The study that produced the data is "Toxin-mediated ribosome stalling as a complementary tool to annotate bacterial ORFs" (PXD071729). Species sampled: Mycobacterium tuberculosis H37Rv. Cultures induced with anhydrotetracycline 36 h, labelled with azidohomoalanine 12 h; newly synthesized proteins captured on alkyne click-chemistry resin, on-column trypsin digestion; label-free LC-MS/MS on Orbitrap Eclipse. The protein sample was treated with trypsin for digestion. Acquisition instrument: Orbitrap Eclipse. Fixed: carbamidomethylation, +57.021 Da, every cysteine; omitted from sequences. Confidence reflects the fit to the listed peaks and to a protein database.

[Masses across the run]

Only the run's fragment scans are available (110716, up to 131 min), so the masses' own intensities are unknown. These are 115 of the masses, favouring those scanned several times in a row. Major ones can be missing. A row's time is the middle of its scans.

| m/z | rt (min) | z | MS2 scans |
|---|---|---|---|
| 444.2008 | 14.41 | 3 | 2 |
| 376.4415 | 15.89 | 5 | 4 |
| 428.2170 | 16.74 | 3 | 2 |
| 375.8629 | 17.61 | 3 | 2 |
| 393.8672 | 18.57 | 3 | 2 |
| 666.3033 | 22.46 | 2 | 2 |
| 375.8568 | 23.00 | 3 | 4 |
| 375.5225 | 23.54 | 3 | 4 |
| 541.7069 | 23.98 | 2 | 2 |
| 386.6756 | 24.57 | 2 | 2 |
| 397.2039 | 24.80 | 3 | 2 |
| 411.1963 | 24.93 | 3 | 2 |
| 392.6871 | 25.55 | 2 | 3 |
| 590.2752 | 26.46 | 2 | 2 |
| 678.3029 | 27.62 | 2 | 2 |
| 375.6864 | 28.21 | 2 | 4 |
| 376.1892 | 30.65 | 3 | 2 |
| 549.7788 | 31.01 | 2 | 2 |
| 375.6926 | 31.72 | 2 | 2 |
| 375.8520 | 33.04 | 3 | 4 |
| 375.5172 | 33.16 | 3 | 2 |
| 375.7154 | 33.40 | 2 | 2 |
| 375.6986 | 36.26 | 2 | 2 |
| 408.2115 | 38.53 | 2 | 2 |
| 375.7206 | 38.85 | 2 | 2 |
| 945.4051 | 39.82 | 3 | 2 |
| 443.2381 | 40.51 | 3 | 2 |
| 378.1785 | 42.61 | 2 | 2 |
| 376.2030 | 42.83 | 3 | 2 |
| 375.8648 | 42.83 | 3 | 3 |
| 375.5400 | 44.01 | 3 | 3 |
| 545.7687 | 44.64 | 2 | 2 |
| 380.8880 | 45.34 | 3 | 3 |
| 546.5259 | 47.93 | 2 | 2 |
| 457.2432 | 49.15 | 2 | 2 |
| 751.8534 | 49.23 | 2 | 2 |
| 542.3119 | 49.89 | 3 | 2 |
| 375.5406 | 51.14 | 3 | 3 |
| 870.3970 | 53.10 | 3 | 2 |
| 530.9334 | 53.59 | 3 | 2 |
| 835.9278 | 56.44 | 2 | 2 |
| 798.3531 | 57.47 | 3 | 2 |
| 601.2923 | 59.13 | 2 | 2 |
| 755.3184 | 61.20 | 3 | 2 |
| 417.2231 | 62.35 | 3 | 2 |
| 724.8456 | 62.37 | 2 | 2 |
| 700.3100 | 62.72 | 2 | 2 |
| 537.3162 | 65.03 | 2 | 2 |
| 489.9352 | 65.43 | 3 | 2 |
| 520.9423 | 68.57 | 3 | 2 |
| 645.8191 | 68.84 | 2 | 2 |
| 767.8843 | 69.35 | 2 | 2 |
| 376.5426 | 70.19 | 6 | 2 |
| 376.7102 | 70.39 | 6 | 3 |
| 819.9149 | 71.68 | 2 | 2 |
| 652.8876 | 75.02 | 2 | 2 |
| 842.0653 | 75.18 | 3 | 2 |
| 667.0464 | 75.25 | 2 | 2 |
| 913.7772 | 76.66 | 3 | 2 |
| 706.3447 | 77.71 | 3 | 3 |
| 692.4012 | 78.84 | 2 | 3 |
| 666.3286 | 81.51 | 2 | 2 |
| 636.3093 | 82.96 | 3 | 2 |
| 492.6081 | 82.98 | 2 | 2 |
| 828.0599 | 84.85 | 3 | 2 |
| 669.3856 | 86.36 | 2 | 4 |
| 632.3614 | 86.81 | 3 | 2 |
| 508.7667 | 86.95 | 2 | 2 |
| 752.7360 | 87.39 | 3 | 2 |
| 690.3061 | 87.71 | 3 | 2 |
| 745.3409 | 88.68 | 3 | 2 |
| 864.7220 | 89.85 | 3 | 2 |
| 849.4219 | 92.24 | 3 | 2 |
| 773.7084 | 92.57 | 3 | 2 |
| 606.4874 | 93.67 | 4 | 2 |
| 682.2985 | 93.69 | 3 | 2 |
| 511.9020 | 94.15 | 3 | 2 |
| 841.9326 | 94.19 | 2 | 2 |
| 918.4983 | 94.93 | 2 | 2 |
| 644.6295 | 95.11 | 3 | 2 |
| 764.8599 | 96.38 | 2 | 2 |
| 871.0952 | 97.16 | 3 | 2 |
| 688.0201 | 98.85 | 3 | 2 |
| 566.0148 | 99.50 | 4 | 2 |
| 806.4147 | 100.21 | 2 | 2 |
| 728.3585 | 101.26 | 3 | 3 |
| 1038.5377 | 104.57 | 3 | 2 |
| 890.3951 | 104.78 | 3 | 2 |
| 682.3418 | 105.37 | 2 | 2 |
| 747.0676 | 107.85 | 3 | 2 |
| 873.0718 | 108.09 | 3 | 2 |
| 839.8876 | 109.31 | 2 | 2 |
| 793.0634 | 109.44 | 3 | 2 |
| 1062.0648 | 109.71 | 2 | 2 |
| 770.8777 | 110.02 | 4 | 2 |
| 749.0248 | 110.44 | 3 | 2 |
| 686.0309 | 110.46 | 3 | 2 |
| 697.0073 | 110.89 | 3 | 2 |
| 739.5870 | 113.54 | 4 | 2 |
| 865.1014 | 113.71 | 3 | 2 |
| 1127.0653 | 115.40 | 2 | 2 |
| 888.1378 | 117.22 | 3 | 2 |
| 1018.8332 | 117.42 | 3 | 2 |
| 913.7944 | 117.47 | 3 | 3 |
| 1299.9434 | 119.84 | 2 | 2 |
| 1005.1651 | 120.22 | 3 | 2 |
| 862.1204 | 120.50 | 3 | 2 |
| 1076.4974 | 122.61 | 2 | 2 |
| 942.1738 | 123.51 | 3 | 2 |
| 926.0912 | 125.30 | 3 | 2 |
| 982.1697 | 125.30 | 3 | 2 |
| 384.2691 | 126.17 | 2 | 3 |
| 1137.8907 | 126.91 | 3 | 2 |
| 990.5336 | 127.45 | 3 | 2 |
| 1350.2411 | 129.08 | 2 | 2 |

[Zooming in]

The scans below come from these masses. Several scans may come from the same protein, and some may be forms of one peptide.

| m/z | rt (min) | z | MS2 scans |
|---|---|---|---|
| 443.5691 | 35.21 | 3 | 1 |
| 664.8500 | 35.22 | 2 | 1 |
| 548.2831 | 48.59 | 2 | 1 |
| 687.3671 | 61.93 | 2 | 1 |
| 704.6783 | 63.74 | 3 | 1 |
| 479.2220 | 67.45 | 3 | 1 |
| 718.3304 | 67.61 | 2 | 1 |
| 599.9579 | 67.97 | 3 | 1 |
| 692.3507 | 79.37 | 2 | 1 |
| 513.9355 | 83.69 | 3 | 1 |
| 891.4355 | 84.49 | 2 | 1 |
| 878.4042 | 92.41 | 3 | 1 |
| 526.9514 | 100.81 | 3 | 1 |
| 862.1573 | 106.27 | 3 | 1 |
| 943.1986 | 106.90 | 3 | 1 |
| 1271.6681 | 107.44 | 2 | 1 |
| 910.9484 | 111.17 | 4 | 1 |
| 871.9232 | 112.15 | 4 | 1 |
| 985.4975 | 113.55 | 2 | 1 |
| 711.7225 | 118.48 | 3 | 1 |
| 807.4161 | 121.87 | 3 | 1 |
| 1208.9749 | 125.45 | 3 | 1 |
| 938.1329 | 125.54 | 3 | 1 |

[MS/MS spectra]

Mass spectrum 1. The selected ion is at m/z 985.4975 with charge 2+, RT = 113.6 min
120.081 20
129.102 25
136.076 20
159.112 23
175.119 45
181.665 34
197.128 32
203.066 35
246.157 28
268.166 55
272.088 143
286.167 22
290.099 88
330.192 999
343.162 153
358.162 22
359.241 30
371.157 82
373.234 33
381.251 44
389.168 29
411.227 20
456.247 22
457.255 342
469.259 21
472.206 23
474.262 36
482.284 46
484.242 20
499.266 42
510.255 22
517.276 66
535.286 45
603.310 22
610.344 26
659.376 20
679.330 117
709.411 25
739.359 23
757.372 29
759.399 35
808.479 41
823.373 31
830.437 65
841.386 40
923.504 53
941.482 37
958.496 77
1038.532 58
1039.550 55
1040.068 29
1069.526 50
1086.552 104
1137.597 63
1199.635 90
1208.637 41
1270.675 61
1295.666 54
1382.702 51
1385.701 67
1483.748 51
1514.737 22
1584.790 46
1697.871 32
Assignments: no assignments
Candidate sequences: unidentified
Some peaks fit a peptide that may have been co-isolated: SDSVLSDSSPVAILTTSSAVDDVVQHVAR [z=3] - y1 175.119, b2 203.066, y2 246.157, b3 290.099, b4 389.168, y4 482.284, y5 610.344, y6 709.411, y7 808.479, y8 923.504, y9 1038.532, y10 1137.597, y11 1208.637, y12 1295.666, y13 1382.702, y14 1483.748, y15 1584.790, y16 1697.871

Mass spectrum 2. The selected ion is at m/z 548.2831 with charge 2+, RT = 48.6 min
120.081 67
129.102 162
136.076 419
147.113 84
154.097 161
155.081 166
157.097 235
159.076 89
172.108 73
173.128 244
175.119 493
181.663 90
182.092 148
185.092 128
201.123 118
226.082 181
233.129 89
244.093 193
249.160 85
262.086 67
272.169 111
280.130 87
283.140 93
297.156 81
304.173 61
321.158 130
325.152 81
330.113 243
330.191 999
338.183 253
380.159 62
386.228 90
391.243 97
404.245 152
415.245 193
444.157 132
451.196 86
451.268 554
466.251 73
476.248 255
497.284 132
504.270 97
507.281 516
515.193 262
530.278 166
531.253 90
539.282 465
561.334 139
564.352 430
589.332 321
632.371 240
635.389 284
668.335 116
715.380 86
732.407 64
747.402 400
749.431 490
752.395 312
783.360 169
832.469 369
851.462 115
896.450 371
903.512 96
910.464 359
Assignments:
175.119  y1 +R
338.183  y2 +Y
451.268  y3 +L
564.352  y4 +I
635.389  y5 +A
749.431  y6 +N
321.158  y2-17
732.407  y6-17
832.469  y7-64
903.512  y8-64
182.092  b2-18
283.140  b3-64
330.113  b3-17
444.157  b4-17
515.193  b5-17
172.108  a2
539.282  precursor-18^2+
136.076  Imm-Y
Candidate sequences:
  QAM(ox)NAILYR [near certain, 99%]
Apparently also in the isolation window: SPYDATLTAR [z=2] - b2 185.092, y5 561.334, y6 632.371, y7 747.402, y8 910.464

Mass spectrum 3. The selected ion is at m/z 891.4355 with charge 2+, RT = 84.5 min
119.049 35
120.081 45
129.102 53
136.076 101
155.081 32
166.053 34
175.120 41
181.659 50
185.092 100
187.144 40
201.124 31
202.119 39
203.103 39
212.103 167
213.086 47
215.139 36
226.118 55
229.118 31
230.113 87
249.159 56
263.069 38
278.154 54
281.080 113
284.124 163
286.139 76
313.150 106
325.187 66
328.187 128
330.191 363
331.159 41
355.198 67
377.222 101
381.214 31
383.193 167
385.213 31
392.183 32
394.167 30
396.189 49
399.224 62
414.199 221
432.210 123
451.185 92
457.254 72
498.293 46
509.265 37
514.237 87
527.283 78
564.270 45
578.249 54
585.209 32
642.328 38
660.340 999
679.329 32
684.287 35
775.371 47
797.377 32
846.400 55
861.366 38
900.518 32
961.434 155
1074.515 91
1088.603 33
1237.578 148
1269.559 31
Assignments:
278.154  y2 +MK
377.222  y3 +V
660.340  y6 +PGE
775.371  y7 +D
846.400  y8 +A
961.434  y9 +D
1074.515  y10 +I
1237.578  y11 +Y
203.103  b2 +TT
331.159  b3 +Q
432.210  b4 +T
129.102  y1-18
642.328  y6-18
185.092  b2-18
313.150  b3-18
414.199  b4-18
527.283  b5-18
155.081  int. PG
187.144  int. TI-28
201.124  int. ID-28
202.119  int. TQ-28
212.103  int. TQ-18
213.086  int. DP
215.139  int. TI
229.118  int. ID
230.113  int. TQ
284.124  int. ADP
286.139  int. GEV
383.193  int. PGEV
392.183  int. YID
514.237  int. PGEVM
136.076  Imm-Y
Candidate sequences:
  TTQTIYIDADPGEVMK [near certain, 99%]

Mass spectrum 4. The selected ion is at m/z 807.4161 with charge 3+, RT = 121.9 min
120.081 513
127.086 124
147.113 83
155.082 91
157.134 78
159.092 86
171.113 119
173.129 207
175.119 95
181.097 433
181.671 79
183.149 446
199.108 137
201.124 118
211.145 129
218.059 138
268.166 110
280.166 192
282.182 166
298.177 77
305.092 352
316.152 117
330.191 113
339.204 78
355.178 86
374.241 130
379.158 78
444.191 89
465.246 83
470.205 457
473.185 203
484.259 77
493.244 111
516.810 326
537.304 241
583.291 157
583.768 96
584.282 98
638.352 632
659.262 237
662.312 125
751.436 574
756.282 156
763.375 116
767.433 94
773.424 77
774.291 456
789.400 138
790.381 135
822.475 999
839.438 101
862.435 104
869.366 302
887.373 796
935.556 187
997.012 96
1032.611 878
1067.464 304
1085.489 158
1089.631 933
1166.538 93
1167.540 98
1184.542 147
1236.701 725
Assignments:
147.113  y1 +K
374.241  y3 +NI
537.304  y4 +Y
638.352  y5 +T
751.436  y6 +I
822.475  y7 +A
935.556  y8 +I
1032.611  y9 +P
516.810  y9^2+
1089.631  y10 +G
1236.701  y11 +F
767.433  y14^2+ +PTV
218.059  b2 +CG
305.092  b3 +S
473.185  b5 +PA
659.262  b6 +W
774.291  b7 +D
887.373  b8 +L
1184.542  b11 +PTV
756.282  b7-18
869.366  b8-18
1067.464  b10-18
1166.538  b11-18
127.086  int. GP-28
155.082  int. GP
171.113  int. PT-28
173.129  int. TV-28
181.097  int. PT-18
183.149  int. LP-28
199.108  int. PT
201.124  int. TV
211.145  int. LP
268.166  int. GPI
280.166  int. PTV-18
282.182  int. PIA
298.177  int. PTV
339.204  int. GPIA
355.178  int. PAW
470.205  int. PAWD
583.291  int. PAWDL
120.081  Imm-F
159.092  Imm-W
1167.540  b11-18 iso1
Candidate sequences:
  CGSPAWDLPTVFGPIAITYNIK [near certain, 99%]

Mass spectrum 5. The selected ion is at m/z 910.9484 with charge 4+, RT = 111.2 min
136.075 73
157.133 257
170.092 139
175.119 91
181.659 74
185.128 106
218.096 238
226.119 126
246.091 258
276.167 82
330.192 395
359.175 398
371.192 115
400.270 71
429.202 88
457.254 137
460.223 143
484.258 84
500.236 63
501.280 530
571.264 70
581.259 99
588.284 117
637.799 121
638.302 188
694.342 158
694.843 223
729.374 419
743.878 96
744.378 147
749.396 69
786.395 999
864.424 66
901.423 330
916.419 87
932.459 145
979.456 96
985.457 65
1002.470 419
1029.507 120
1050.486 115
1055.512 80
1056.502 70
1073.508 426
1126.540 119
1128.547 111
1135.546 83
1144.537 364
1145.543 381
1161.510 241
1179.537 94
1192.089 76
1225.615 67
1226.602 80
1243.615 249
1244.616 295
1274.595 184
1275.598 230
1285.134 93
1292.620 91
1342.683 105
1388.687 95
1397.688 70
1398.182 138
Assignments:
175.119  y1 +R
400.270  y3 +PK
749.396  y6 +EGY
864.424  y7 +D
979.456  y8 +D
1050.486  y9 +A
1179.537  y10 +E
1292.620  y11 +L
588.284  y15^3+
1135.546  y19^2+
1192.089  y20^2+ +I
1285.134  y21^2+ +W
1397.688  y23^2+ +PQ
185.128  b2 +AI
371.192  b4 +AD
1161.510  y10-18
581.259  y10-18^2+
1274.595  y11-18
1275.598  y11-17
637.799  y11-18^2+
638.302  y11-17^2+
1388.687  y12-17
694.342  y12-18^2+
694.843  y12-17^2+
1126.540  y19-18^2+
1055.512  b10-17
157.133  a2
429.202  int. ADIE
460.223  int. AYPQ
136.075  Imm-Y
1398.182  y23^2+ iso1
Candidate sequences:
  AIADIEAYPQWISEYKEVEILEADDEGYPKR [near certain, 99%]

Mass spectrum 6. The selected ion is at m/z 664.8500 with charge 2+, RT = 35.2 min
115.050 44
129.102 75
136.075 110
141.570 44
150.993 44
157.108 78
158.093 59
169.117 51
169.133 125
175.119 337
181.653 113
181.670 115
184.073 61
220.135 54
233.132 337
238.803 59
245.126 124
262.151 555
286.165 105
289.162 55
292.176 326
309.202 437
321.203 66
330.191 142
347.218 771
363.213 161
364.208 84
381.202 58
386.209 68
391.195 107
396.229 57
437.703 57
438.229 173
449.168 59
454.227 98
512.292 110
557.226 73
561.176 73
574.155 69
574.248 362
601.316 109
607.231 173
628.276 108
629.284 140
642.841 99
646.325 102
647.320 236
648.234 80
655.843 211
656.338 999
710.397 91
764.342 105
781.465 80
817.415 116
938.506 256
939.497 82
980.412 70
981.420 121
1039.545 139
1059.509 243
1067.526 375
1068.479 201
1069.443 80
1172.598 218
Assignments:
175.119  y1 +R
262.151  y2 +S
391.195  y3 +E
817.415  y7
1059.509  y11
1172.598  y12 +L
512.292  b6
710.397  b8 +PT
938.506  b10 +VE
157.108  y1-18
158.093  y1-17
245.126  y2-17
309.202  b3-18
396.229  b9-18^2+
655.843  precursor-18^2+
656.338  precursor-17^2+
Candidate sequences:
  RLGGGAPTVEESR [near certain, 99%]

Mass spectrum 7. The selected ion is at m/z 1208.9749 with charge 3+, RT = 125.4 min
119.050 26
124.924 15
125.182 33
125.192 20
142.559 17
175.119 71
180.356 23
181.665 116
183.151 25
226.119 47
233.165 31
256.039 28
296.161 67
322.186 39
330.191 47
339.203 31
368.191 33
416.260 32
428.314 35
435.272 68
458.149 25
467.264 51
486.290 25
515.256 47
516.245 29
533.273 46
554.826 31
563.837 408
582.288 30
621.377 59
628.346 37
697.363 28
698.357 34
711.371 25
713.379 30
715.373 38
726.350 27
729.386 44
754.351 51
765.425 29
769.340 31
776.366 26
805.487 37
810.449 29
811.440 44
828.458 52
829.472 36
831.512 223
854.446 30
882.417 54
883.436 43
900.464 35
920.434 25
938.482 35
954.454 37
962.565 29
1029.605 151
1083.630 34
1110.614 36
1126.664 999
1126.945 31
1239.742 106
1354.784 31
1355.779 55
Assignments:
175.119  y1 +R
322.186  y2 +F
435.272  y3 +I
621.377  y5 +SV
831.512  y7 +PI
416.260  y7^2+
1029.605  y9 +PT
1126.664  y10 +P
563.837  y10^2+
1239.742  y11 +L
1354.784  y12 +D
533.273  b5
554.826  y10-18^2+
515.256  b5-18
516.245  b5-17
628.346  b6-18
729.386  b7-18
828.458  b8-18
233.165  a2
226.119  int. PQ
296.161  int. PPT
339.203  int. PQI
467.264  int. PQIQ
Candidate sequences:
  IFNGTITVWNDPQIQALNSGTDLPPTPISVIFR [very likely, 90%]

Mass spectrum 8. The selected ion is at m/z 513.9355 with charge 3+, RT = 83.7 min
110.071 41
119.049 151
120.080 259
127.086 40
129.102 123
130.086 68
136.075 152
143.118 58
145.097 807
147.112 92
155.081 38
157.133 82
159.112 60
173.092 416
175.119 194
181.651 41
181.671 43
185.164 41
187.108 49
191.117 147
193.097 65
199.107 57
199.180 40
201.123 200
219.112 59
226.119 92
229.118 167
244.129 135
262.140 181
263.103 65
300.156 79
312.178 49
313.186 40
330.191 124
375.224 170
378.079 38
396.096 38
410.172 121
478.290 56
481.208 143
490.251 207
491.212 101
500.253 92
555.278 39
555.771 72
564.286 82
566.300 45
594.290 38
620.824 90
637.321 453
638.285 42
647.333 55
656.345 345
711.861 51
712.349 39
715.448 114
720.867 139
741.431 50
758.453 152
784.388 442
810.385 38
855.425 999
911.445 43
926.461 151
Assignments:
175.119  y1 +R
478.290  y3 +FR
500.253  y8^2+
564.286  y9^2+ +Q
620.824  y10^2+ +L
656.345  y11^2+ +A
720.867  y12^2+ +E
229.118  b2 +VE
300.156  b3 +A
647.333  y5-17
810.385  y6-17
911.445  y7-17
555.278  y9-18^2+
555.771  y9-17^2+
711.861  y12-18^2+
712.349  y12-17^2+
201.123  a2
313.186  int. ALQ
120.080  Imm-F
136.075  Imm-Y
Candidate sequences:
  VEALQATYADFRR [near certain, 99%]
Apparently also in the isolation window: TAAFFDLDK [z=2] - y1 147.112, b2 173.092, b3 244.129, y2 262.140, y3 375.224, y4 490.251, y5 637.321, y6 784.388, y7 855.425, y8 926.461

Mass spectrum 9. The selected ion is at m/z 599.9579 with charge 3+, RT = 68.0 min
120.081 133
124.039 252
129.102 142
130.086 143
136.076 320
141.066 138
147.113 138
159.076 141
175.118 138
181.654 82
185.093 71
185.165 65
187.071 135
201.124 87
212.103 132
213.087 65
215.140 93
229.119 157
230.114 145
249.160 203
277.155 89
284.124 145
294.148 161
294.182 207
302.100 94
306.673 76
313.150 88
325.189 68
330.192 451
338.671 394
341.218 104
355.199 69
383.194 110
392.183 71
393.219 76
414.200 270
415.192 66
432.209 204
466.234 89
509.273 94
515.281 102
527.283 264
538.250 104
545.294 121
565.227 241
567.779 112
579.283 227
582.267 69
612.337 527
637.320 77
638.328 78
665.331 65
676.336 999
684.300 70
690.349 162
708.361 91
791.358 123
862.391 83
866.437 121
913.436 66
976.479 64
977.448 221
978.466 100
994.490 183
Against scan 3, this peptide measures about 16.00 Da heavier. Recurring here: that scan's b4. Shifted by that mass: scan 3's y2 to 294.148, y3 to 393.219, y6 to 676.336, y7 to 791.358, y8 to 862.391.
Assignments:
147.113  y1 +K
294.148  y2 +M(ox)
393.219  y3 +V
579.283  y5 +GE
676.336  y6 +P
338.671  y6^2+
791.358  y7 +D
862.391  y8 +A
432.209  b4
545.294  b5 +I
708.361  b6 +Y
129.102  y1-18
130.086  y1-17
515.281  y5-64
612.337  y6-64
306.673  y6-64^2+
185.093  b2-18
313.150  b3-18
414.200  b4-18
527.283  b5-18
690.349  b6-18
284.124  int. ADP
302.100  int. DAD
383.194  int. PGEV
392.183  int. YID
136.076  Imm-Y
Candidate sequences:
  TTQTIYIDADPGEVM(ox)K [near certain, 98%]

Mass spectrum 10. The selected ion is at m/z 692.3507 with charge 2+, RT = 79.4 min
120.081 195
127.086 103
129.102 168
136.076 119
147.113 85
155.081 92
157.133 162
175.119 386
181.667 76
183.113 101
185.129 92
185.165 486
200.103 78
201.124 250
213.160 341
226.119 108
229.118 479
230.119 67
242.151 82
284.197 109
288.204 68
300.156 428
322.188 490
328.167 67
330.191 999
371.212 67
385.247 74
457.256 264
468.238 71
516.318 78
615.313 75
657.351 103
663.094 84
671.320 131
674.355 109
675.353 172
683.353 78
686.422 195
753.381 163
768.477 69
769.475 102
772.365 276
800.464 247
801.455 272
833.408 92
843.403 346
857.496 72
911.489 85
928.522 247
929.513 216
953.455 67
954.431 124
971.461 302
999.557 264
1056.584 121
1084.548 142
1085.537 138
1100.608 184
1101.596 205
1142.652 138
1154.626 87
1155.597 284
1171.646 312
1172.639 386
Against scan 8, this peptide measures about 156.10 Da lighter. Shared peaks include that scan's b2, b3 and y1. Shifted by that mass: that scan's y3 to 322.188 (y2 here).
Assignments:
175.119  y1 +R
322.188  y2 +F
671.320  y5 +YAD
772.365  y6 +T
843.403  y7 +A
971.461  y8 +Q
1084.548  y9 +L
1155.597  y10 +A
229.118  b2 +VE
300.156  b3 +A
953.455  y8-18
954.431  y8-17
201.124  a2
683.353  precursor-18^2+
120.081  Imm-F
136.076  Imm-Y
Candidate sequences:
  VEALQATYADFR [near certain, 99%]
Apparently also in the isolation window: LVATAQNGLEVLR [z=2] - b2 213.160, b3 284.197, y2 288.204, b4 385.247, y4 516.318, y6 686.422, y7 800.464, y8 928.522, y9 999.557, y10 1100.608, y11 1171.646

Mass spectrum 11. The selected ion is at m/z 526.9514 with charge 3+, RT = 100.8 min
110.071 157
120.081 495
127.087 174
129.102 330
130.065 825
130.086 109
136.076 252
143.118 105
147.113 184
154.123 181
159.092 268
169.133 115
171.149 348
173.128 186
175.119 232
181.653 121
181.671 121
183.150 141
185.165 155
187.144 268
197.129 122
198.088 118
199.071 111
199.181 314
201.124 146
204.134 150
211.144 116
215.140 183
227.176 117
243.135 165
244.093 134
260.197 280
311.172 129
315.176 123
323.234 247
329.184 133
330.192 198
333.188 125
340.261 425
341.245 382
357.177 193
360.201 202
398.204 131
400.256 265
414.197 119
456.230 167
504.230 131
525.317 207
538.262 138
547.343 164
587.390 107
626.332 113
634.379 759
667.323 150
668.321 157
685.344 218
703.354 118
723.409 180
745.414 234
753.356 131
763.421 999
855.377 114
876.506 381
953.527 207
Assignments:
147.113  y1 +K
260.197  y2 +L
187.144  y3^2+ +L
547.343  y5 +SS
634.379  y6 +S
763.421  y7 +E
876.506  y8 +L
329.184  b3 +QSL
129.102  y1-18
130.086  y1-17
745.414  y7-18
198.088  b2-18
199.071  b2-17
311.172  b3-18
398.204  b4-18
159.092  Imm-W
Candidate sequences:
  QSLSWTLESSSLLK [near certain, 99%]

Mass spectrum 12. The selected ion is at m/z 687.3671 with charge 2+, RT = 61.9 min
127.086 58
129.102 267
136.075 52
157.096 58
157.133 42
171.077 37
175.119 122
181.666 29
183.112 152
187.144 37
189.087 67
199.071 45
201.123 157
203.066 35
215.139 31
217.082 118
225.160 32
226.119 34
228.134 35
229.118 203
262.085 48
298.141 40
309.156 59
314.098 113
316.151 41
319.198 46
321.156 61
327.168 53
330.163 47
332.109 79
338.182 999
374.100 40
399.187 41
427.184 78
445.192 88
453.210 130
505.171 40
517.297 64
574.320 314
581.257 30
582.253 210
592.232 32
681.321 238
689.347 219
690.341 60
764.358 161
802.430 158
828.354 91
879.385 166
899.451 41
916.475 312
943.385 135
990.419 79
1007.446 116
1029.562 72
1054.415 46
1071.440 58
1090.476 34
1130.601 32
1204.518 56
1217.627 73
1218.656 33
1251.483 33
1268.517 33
Assignments:
319.198  y3 +TAK
517.297  y5 +PT
574.320  y6 +G
689.347  y7 +D
802.430  y8 +L
916.475  y9 +N
1029.562  y10 +L
1130.601  y11 +T
1217.627  y12 +S
157.096  b2 +GV
201.123  y2-17
899.451  y9-17
226.119  b3-18
327.168  b4-18
129.102  a2
Candidate sequences:
  GVSTLNLDGPTTAK [near certain, 99%]

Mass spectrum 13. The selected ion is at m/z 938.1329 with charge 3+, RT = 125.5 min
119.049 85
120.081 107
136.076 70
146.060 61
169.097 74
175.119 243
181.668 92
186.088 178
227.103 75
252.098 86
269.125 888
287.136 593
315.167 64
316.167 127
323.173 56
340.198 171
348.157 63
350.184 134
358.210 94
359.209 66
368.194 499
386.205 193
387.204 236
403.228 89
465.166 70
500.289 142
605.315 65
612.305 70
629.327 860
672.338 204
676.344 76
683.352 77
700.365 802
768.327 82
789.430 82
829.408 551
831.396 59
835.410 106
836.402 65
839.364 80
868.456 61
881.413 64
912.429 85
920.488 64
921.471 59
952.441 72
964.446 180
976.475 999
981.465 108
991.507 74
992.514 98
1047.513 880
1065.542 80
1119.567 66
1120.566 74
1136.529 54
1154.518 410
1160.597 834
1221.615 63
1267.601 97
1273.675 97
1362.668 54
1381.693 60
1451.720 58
Assignments:
175.119  y1 +R
403.228  y3 +LD
629.327  y5 +PE
315.167  y5^2+
700.365  y6 +A
829.408  y7 +E
976.475  y8 +F
1047.513  y9 +A
1160.597  y10 +L
1273.675  y11 +I
186.088  b2 +AN
287.136  b3 +T
386.205  b4 +V
612.305  y5-17
1362.668  y24-17^2+
269.125  b3-18
368.194  b4-18
683.352  b7-18
868.456  b9-17
358.210  a4
169.097  int. PA
227.103  int. PE
316.167  int. PAF
348.157  int. AFE
387.204  int. PAFA
465.166  int. GDYE
500.289  int. PAFAL
120.081  Imm-F
136.076  Imm-Y
Candidate sequences:
  ANTVPAFALGDYEW(kyn)ILAFEAPELDR [likely, 80%]
  something else [long shot, 20%]

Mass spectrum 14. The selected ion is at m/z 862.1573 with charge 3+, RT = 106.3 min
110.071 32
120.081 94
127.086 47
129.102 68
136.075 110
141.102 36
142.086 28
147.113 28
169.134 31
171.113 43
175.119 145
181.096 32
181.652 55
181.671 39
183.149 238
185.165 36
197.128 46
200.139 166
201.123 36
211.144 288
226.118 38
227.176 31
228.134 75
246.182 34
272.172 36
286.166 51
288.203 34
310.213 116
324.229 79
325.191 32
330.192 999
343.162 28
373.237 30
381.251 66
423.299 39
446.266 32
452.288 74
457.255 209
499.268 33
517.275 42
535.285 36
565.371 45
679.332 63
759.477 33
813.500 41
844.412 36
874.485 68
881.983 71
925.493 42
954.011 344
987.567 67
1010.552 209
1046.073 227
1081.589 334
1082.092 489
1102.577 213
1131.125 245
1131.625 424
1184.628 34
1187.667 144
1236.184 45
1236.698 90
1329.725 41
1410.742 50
Assignments:
175.119  y1 +R
288.203  y2 +L
813.500  y7
1184.628  y11
1410.742  y13 +PE
881.983  y16^2+ +PVR
925.493  y17^2+ +S
954.011  y18^2+ +G
1010.552  y19^2+ +I
1046.073  y20^2+ +A
1081.589  y21^2+ +A
1131.125  y22^2+ +V
1187.667  y23^2+ +I
1236.184  y24^2+ +P
211.144  b2 +IP
324.229  b3 +I
423.299  b4 +V
565.371  b6 +AA
183.149  a2
310.213  int. PIV
381.251  int. PIVA
452.288  int. PIVAA
1082.092  y21^2+ iso1
1131.625  y22^2+ iso1
Candidate sequences:
  IPIVAAIGSPVRPEGNAEQLNAVLR [near certain, 99%]

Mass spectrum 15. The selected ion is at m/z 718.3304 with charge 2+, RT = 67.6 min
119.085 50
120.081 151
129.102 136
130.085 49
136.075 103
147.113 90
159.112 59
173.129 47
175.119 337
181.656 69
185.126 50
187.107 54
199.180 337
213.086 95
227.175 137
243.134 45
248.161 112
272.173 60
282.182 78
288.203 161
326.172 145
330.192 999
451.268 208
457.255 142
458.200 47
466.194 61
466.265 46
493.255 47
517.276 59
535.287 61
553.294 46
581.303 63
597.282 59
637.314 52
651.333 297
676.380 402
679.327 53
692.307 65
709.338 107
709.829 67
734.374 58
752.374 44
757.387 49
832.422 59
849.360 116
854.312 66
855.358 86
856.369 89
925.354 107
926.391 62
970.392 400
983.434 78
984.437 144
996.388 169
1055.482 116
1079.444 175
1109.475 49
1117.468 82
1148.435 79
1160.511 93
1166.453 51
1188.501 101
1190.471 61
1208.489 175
Assignments:
147.113  y1 +K
248.161  y2 +T
466.265  y4 +FA
581.303  y5 +D
458.200  b4
692.307  b6 +SF
855.358  b7 +Y
970.392  b8 +D
1117.468  b9 +F
1188.501  b10 +A
129.102  y1-18
130.085  y1-17
709.829  precursor-17^2+
120.081  Imm-F
136.075  Imm-Y
856.369  b7 iso1
Candidate sequences:
  GREDSFYDFATK [near certain, 99%]

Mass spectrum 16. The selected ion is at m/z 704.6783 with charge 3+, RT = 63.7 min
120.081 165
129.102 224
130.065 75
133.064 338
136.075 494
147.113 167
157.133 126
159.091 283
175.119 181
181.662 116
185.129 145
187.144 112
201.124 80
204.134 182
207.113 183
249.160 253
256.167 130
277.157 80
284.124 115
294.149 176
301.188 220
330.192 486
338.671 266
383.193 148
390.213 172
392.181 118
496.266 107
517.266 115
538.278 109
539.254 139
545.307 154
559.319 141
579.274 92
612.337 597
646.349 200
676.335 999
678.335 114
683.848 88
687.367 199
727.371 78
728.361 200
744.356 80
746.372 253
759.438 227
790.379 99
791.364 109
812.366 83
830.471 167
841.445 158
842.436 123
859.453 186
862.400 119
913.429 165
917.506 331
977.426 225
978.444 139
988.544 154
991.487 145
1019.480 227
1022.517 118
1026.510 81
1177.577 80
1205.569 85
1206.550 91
Compared with scan 9, this peptide measures about 314.16 Da heavier. Shared peaks include that scan's y1, y2, y6, y6^2+, y7 and y8. Moved by the same mass: that scan's b4 to 746.372 (b7 here), b5 to 859.453 (b8 here), b6 to 1022.517 (b9 here).
Assignments:
147.113  y1 +K
294.149  y2 +M(ox)
676.335  y6
338.671  y6^2+
791.364  y7 +D
862.400  y8 +A
977.426  y9 +D
517.266  b5
746.372  b7 +QT
859.453  b8 +I
1022.517  b9 +Y
129.102  y1-18
612.337  y6-64
913.429  y9-64
1026.510  y10-64
728.361  b7-18
841.445  b8-18
284.124  int. ADP
383.193  int. PGEV
392.181  int. YID
136.075  Imm-Y
Candidate sequences:
  ADKTTQTIYIDADPGEVM(ox)K [near certain, 99%]

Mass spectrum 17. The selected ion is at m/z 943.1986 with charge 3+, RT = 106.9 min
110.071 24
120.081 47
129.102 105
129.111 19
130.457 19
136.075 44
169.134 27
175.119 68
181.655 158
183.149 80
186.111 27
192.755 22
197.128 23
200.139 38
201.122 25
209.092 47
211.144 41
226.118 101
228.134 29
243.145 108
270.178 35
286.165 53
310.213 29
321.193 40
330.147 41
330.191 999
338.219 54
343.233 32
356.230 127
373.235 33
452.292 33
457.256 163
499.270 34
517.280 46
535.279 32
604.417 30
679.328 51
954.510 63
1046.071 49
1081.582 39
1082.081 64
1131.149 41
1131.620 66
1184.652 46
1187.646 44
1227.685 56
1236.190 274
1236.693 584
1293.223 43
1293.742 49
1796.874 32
Assignments:
175.119  y1 +R
954.510  y18^2+
1082.081  y21^2+ +AAI
1131.620  y22^2+ +V
1236.693  y24^2+ +PI
1293.223  y25^2+ +I
243.145  b2 +NK
356.230  b3 +I
499.270  y9-17^2+
1227.685  y24-18^2+
226.118  b2-17
338.219  b3-18
452.292  b9-17^2+
310.213  int. PIV
Candidate sequences:
  NKIPIVAAIGSPVRPEGNAEQLN(deam)AVLR [long shot, 15%]
  NKIPIVAAIGSPVRPEGN(deam)AEQLNAVLR [long shot, 10%]
  NKIPIVAAIGSPVRPEGNAEQ(deam)LNAVLR [long shot, 5%]
  something else [likely, 70%]
These differ only in where the modification sits.

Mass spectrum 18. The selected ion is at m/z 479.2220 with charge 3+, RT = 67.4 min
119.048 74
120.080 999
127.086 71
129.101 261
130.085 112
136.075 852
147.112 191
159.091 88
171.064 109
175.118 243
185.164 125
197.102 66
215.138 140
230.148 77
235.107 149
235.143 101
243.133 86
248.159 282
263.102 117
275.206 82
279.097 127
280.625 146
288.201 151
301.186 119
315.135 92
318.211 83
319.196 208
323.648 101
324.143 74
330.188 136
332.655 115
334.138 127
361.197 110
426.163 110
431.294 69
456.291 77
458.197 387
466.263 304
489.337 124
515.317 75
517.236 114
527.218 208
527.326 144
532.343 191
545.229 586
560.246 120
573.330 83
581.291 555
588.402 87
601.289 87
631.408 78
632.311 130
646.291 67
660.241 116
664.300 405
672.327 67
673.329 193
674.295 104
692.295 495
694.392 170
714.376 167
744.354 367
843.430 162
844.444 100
Same neutral mass as scan 15, in a different charge state and at about the same time. Recurring here: that scan's b4, b6, y1, y2, y4 and y5.
Assignments:
147.112  y1 +K
248.159  y2 +T
319.196  y3 +A
466.263  y4 +F
581.291  y5 +D
744.354  y6 +Y
458.197  b4
545.229  b5 +S
692.295  b6 +F
129.101  y1-18
130.085  y1-17
230.148  y2-18
301.186  y3-18
197.102  b2-17
527.218  b5-18
517.236  a5
664.300  a6
235.107  int. SF
263.102  int. DF
279.097  int. YD
334.138  int. DFA
426.163  int. FYD
120.080  Imm-F
136.075  Imm-Y
Candidate sequences:
  GREDSFYDFATK [near certain, 99%]

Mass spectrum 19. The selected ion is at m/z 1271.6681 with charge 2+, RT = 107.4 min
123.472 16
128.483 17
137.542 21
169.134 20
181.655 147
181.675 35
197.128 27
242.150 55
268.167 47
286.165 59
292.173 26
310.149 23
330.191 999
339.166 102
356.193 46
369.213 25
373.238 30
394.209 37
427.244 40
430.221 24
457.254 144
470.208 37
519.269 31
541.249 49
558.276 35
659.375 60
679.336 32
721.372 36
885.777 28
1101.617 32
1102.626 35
Assignments:
721.372  y7
1101.617  y11
242.150  b2 +QL
356.193  b3 +N
558.276  b5 +MA
339.166  b3-17
470.208  b4-17
541.249  b5-17
1102.626  y11 iso1
Candidate sequences:
  QLNMAQIITSAGPDPVAITTESVGK selected as M+1 [very likely, 90%]

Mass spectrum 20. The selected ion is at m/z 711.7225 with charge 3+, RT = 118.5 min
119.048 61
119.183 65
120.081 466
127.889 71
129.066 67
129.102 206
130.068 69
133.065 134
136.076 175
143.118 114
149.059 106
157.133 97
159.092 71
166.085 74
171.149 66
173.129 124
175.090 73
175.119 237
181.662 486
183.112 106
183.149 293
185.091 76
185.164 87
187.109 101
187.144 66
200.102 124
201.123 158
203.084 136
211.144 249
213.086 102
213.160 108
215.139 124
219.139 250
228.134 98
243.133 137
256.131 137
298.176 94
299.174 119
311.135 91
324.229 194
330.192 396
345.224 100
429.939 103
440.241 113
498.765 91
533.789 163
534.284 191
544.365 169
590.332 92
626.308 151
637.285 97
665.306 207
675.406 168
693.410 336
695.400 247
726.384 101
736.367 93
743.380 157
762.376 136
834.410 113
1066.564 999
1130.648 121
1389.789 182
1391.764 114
Assignments:
175.119  y1 +R
440.241  y4 +GAH
626.308  y5 +W
1066.564  y9
533.789  y9^2+
590.332  y10^2+ +I
1389.789  y12 +PI
695.400  y12^2+
203.084  b2 +MA
743.380  b7
175.090  a2
299.174  int. AQV
324.229  int. PII
159.092  Imm-W
Candidate sequences:
  MALEAQVPIIPMIVWGAHR selected as M+1 [very likely, 90%]

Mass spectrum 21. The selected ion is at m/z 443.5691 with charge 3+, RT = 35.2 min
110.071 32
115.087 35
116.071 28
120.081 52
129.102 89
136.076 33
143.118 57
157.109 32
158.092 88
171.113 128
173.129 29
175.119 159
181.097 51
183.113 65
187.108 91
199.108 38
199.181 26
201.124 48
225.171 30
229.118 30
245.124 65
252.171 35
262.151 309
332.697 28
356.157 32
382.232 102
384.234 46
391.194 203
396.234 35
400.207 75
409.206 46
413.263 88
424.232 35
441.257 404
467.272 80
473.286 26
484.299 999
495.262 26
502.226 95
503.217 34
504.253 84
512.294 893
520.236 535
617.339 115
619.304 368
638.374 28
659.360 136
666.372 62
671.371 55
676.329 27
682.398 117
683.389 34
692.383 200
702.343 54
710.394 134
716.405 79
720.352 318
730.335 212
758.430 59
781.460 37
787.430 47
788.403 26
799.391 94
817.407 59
The same neutral mass as scan 6, in a different charge state and at about the same time. Shared peaks include scan 6's b6, b8, y1, y2, y3 and y7.
Assignments:
175.119  y1 +R
262.151  y2 +S
391.194  y3 +E
520.236  y4 +E
619.304  y5 +V
720.352  y6 +T
817.407  y7 +P
409.206  y7^2+
384.234  b4
441.257  b5 +G
512.294  b6 +A
710.394  b8 +PT
157.109  y1-18
158.092  y1-17
245.124  y2-17
502.226  y4-18
702.343  y6-18
799.391  y7-18
424.232  b5-17
692.383  b8-18
396.234  b9-18^2+
413.263  a5
484.299  a6
682.398  a8
143.118  int. LG-28
171.113  int. LG
173.129  int. TV-28
181.097  int. PT-18
183.113  int. TV-18
199.108  int. PT
201.124  int. TV
229.118  int. VE
Candidate sequences:
  RLGGGAPTVEESR [near certain, 99%]

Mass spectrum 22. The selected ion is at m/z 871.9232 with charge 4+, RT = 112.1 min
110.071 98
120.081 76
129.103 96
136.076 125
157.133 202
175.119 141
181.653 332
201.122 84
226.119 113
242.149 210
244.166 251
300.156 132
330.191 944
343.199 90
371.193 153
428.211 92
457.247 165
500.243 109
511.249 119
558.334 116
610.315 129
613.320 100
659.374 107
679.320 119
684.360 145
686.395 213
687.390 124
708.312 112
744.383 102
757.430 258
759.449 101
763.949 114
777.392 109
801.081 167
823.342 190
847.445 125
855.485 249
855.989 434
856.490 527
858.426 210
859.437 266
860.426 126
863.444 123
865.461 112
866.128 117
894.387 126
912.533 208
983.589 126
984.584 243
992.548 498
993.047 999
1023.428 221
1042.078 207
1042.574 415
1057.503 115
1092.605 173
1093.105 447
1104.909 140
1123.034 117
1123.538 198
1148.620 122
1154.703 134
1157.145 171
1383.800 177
Relative to scan 5, the neutral mass is about 156.10 Da lighter. Recurring here: scan 5's b4. Shifted by that mass: that scan's y3 to 244.166 (y2 here), y7 to 708.312 (y6 here), y8 to 823.342 (y7 here), y9 to 894.387 (y8 here), y10 to 1023.428 (y9 here).
Assignments:
244.166  y2 +PK
708.312  y6
823.342  y7 +D
894.387  y8 +A
1023.428  y9 +E
1057.503  y18^2+
371.193  b4
613.320  b6 +IE
684.360  b7 +A
129.103  y1-18
157.133  a2
343.199  a4
136.076  Imm-Y
Candidate sequences:
  AIADIEAYPQWISEYKEVEILEADDEGYPK [very likely, 90%]
Apparently also in the isolation window: ADIQTVCLGQAASAAAVLLAAGTPGKR [z=3] - y1 175.119, b3 300.156, y5 558.334, y7 686.395, y8 757.430

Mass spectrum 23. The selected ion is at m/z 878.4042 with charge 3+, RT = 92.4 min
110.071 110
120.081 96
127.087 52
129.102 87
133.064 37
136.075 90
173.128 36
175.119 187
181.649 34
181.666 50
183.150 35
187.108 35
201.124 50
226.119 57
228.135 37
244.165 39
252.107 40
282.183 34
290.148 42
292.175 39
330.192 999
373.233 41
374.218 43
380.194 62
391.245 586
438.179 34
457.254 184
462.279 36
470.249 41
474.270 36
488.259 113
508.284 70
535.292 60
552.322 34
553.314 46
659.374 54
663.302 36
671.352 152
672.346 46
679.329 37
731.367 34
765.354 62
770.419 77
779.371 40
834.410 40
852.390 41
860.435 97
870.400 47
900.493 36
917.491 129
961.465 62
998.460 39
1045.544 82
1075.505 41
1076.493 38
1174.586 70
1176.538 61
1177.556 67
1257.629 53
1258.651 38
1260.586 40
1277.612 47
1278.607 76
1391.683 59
Assignments:
175.119  y1 +R
508.284  y4 +AYV
671.352  y5 +Y
770.419  y6 +V
917.491  y7 +F
1045.544  y8 +Q
1174.586  y9 +E
380.194  b3 +ELH
870.400  b9
998.460  b10 +Q
1257.629  y10-64
852.390  b9-18
110.071  Imm-H
120.081  Imm-F
136.075  Imm-Y
Candidate sequences:
  ELHSSGSTAQENAM(ox)EQFVYAYVR [very likely, 90%]

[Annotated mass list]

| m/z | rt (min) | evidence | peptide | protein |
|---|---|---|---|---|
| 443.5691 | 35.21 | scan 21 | RLGGGAPTVEESR | Possible acyltransferase (O07809) |
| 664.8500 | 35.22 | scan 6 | RLGGGAPTVEESR | Possible acyltransferase (O07809) |
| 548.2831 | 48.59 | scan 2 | QAM(ox)NAILYR | Possible acyltransferase (O07809) |
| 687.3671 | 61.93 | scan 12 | GVSTLNLDGPTTAK | pstS2 |
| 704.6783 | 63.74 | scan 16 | ADKTTQTIYIDADPGEVM(ox)K | TB16.3 |
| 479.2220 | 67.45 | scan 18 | GREDSFYDFATK | ddl |
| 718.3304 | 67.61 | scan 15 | GREDSFYDFATK | ddl |
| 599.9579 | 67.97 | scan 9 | TTQTIYIDADPGEVM(ox)K | TB16.3 |
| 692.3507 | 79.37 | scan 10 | VEALQATYADFR | chdC |
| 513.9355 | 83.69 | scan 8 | VEALQATYADFRR | chdC |
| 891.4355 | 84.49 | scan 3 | TTQTIYIDADPGEVMK | TB16.3 |
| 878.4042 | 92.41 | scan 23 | ELHSSGSTAQENAM(ox)EQFVYAYVR | pstS2 |
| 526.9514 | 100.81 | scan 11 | QSLSWTLESSSLLK | TB16.3 |
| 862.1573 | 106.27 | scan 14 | IPIVAAIGSPVRPEGNAEQLNAVLR | Possible acyltransferase (O07809) |
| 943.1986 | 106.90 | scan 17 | NKIPIVAAIGSPVRPEGNAEQLN(deam)AVLR (only a guess) | Possible acyltransferase (O07809), if the peptide is right |
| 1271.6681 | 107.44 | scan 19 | QLNMAQIITSAGPDPVAITTESVGK selected as M+1 | pstS2 |
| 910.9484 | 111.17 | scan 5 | AIADIEAYPQWISEYKEVEILEADDEGYPKR | TB16.3 |
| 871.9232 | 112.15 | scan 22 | AIADIEAYPQWISEYKEVEILEADDEGYPK | TB16.3 |
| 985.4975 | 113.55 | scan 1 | unknown | - |
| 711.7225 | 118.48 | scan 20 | MALEAQVPIIPMIVWGAHR selected as M+1 | Possible acyltransferase (O07809) |
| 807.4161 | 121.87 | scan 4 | CGSPAWDLPTVFGPIAITYNIK | pstS2 |
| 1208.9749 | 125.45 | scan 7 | IFNGTITVWNDPQIQALNSGTDLPPTPISVIFR | pstS2 |
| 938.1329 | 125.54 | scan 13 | ANTVPAFALGDYEW(kyn)ILAFEAPELDR (uncertain) | chdC, if the peptide is right |

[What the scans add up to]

- Scans 2, 6, 14, 20 and 21: 4 peptides of Possible acyltransferase (Rv3814c, O07809). These scans cover residues 136-154, 169-202 and 219-231 of its 261 residues. Scan 17 may belong here too.
- Scans 3, 5, 9, 11, 16 and 22: 5 peptides of Conserved protein TB16.3 (TB16.3, O53519). These scans cover residues 2-51 and 76-89 of its 144 residues.
- Scans 4, 7, 12, 19 and 23: 5 peptides of Phosphate-binding protein PstS 2 (pstS2, P9WGT9). These scans cover residues 48-70, 119-187 and 254-278 of its 370 residues.
- Scans 8 and 10: 2 peptides of Coproheme decarboxylase (chdC, P9WL45). These scans cover residues 77-89 of its 231 residues. Scan 13 may belong here too.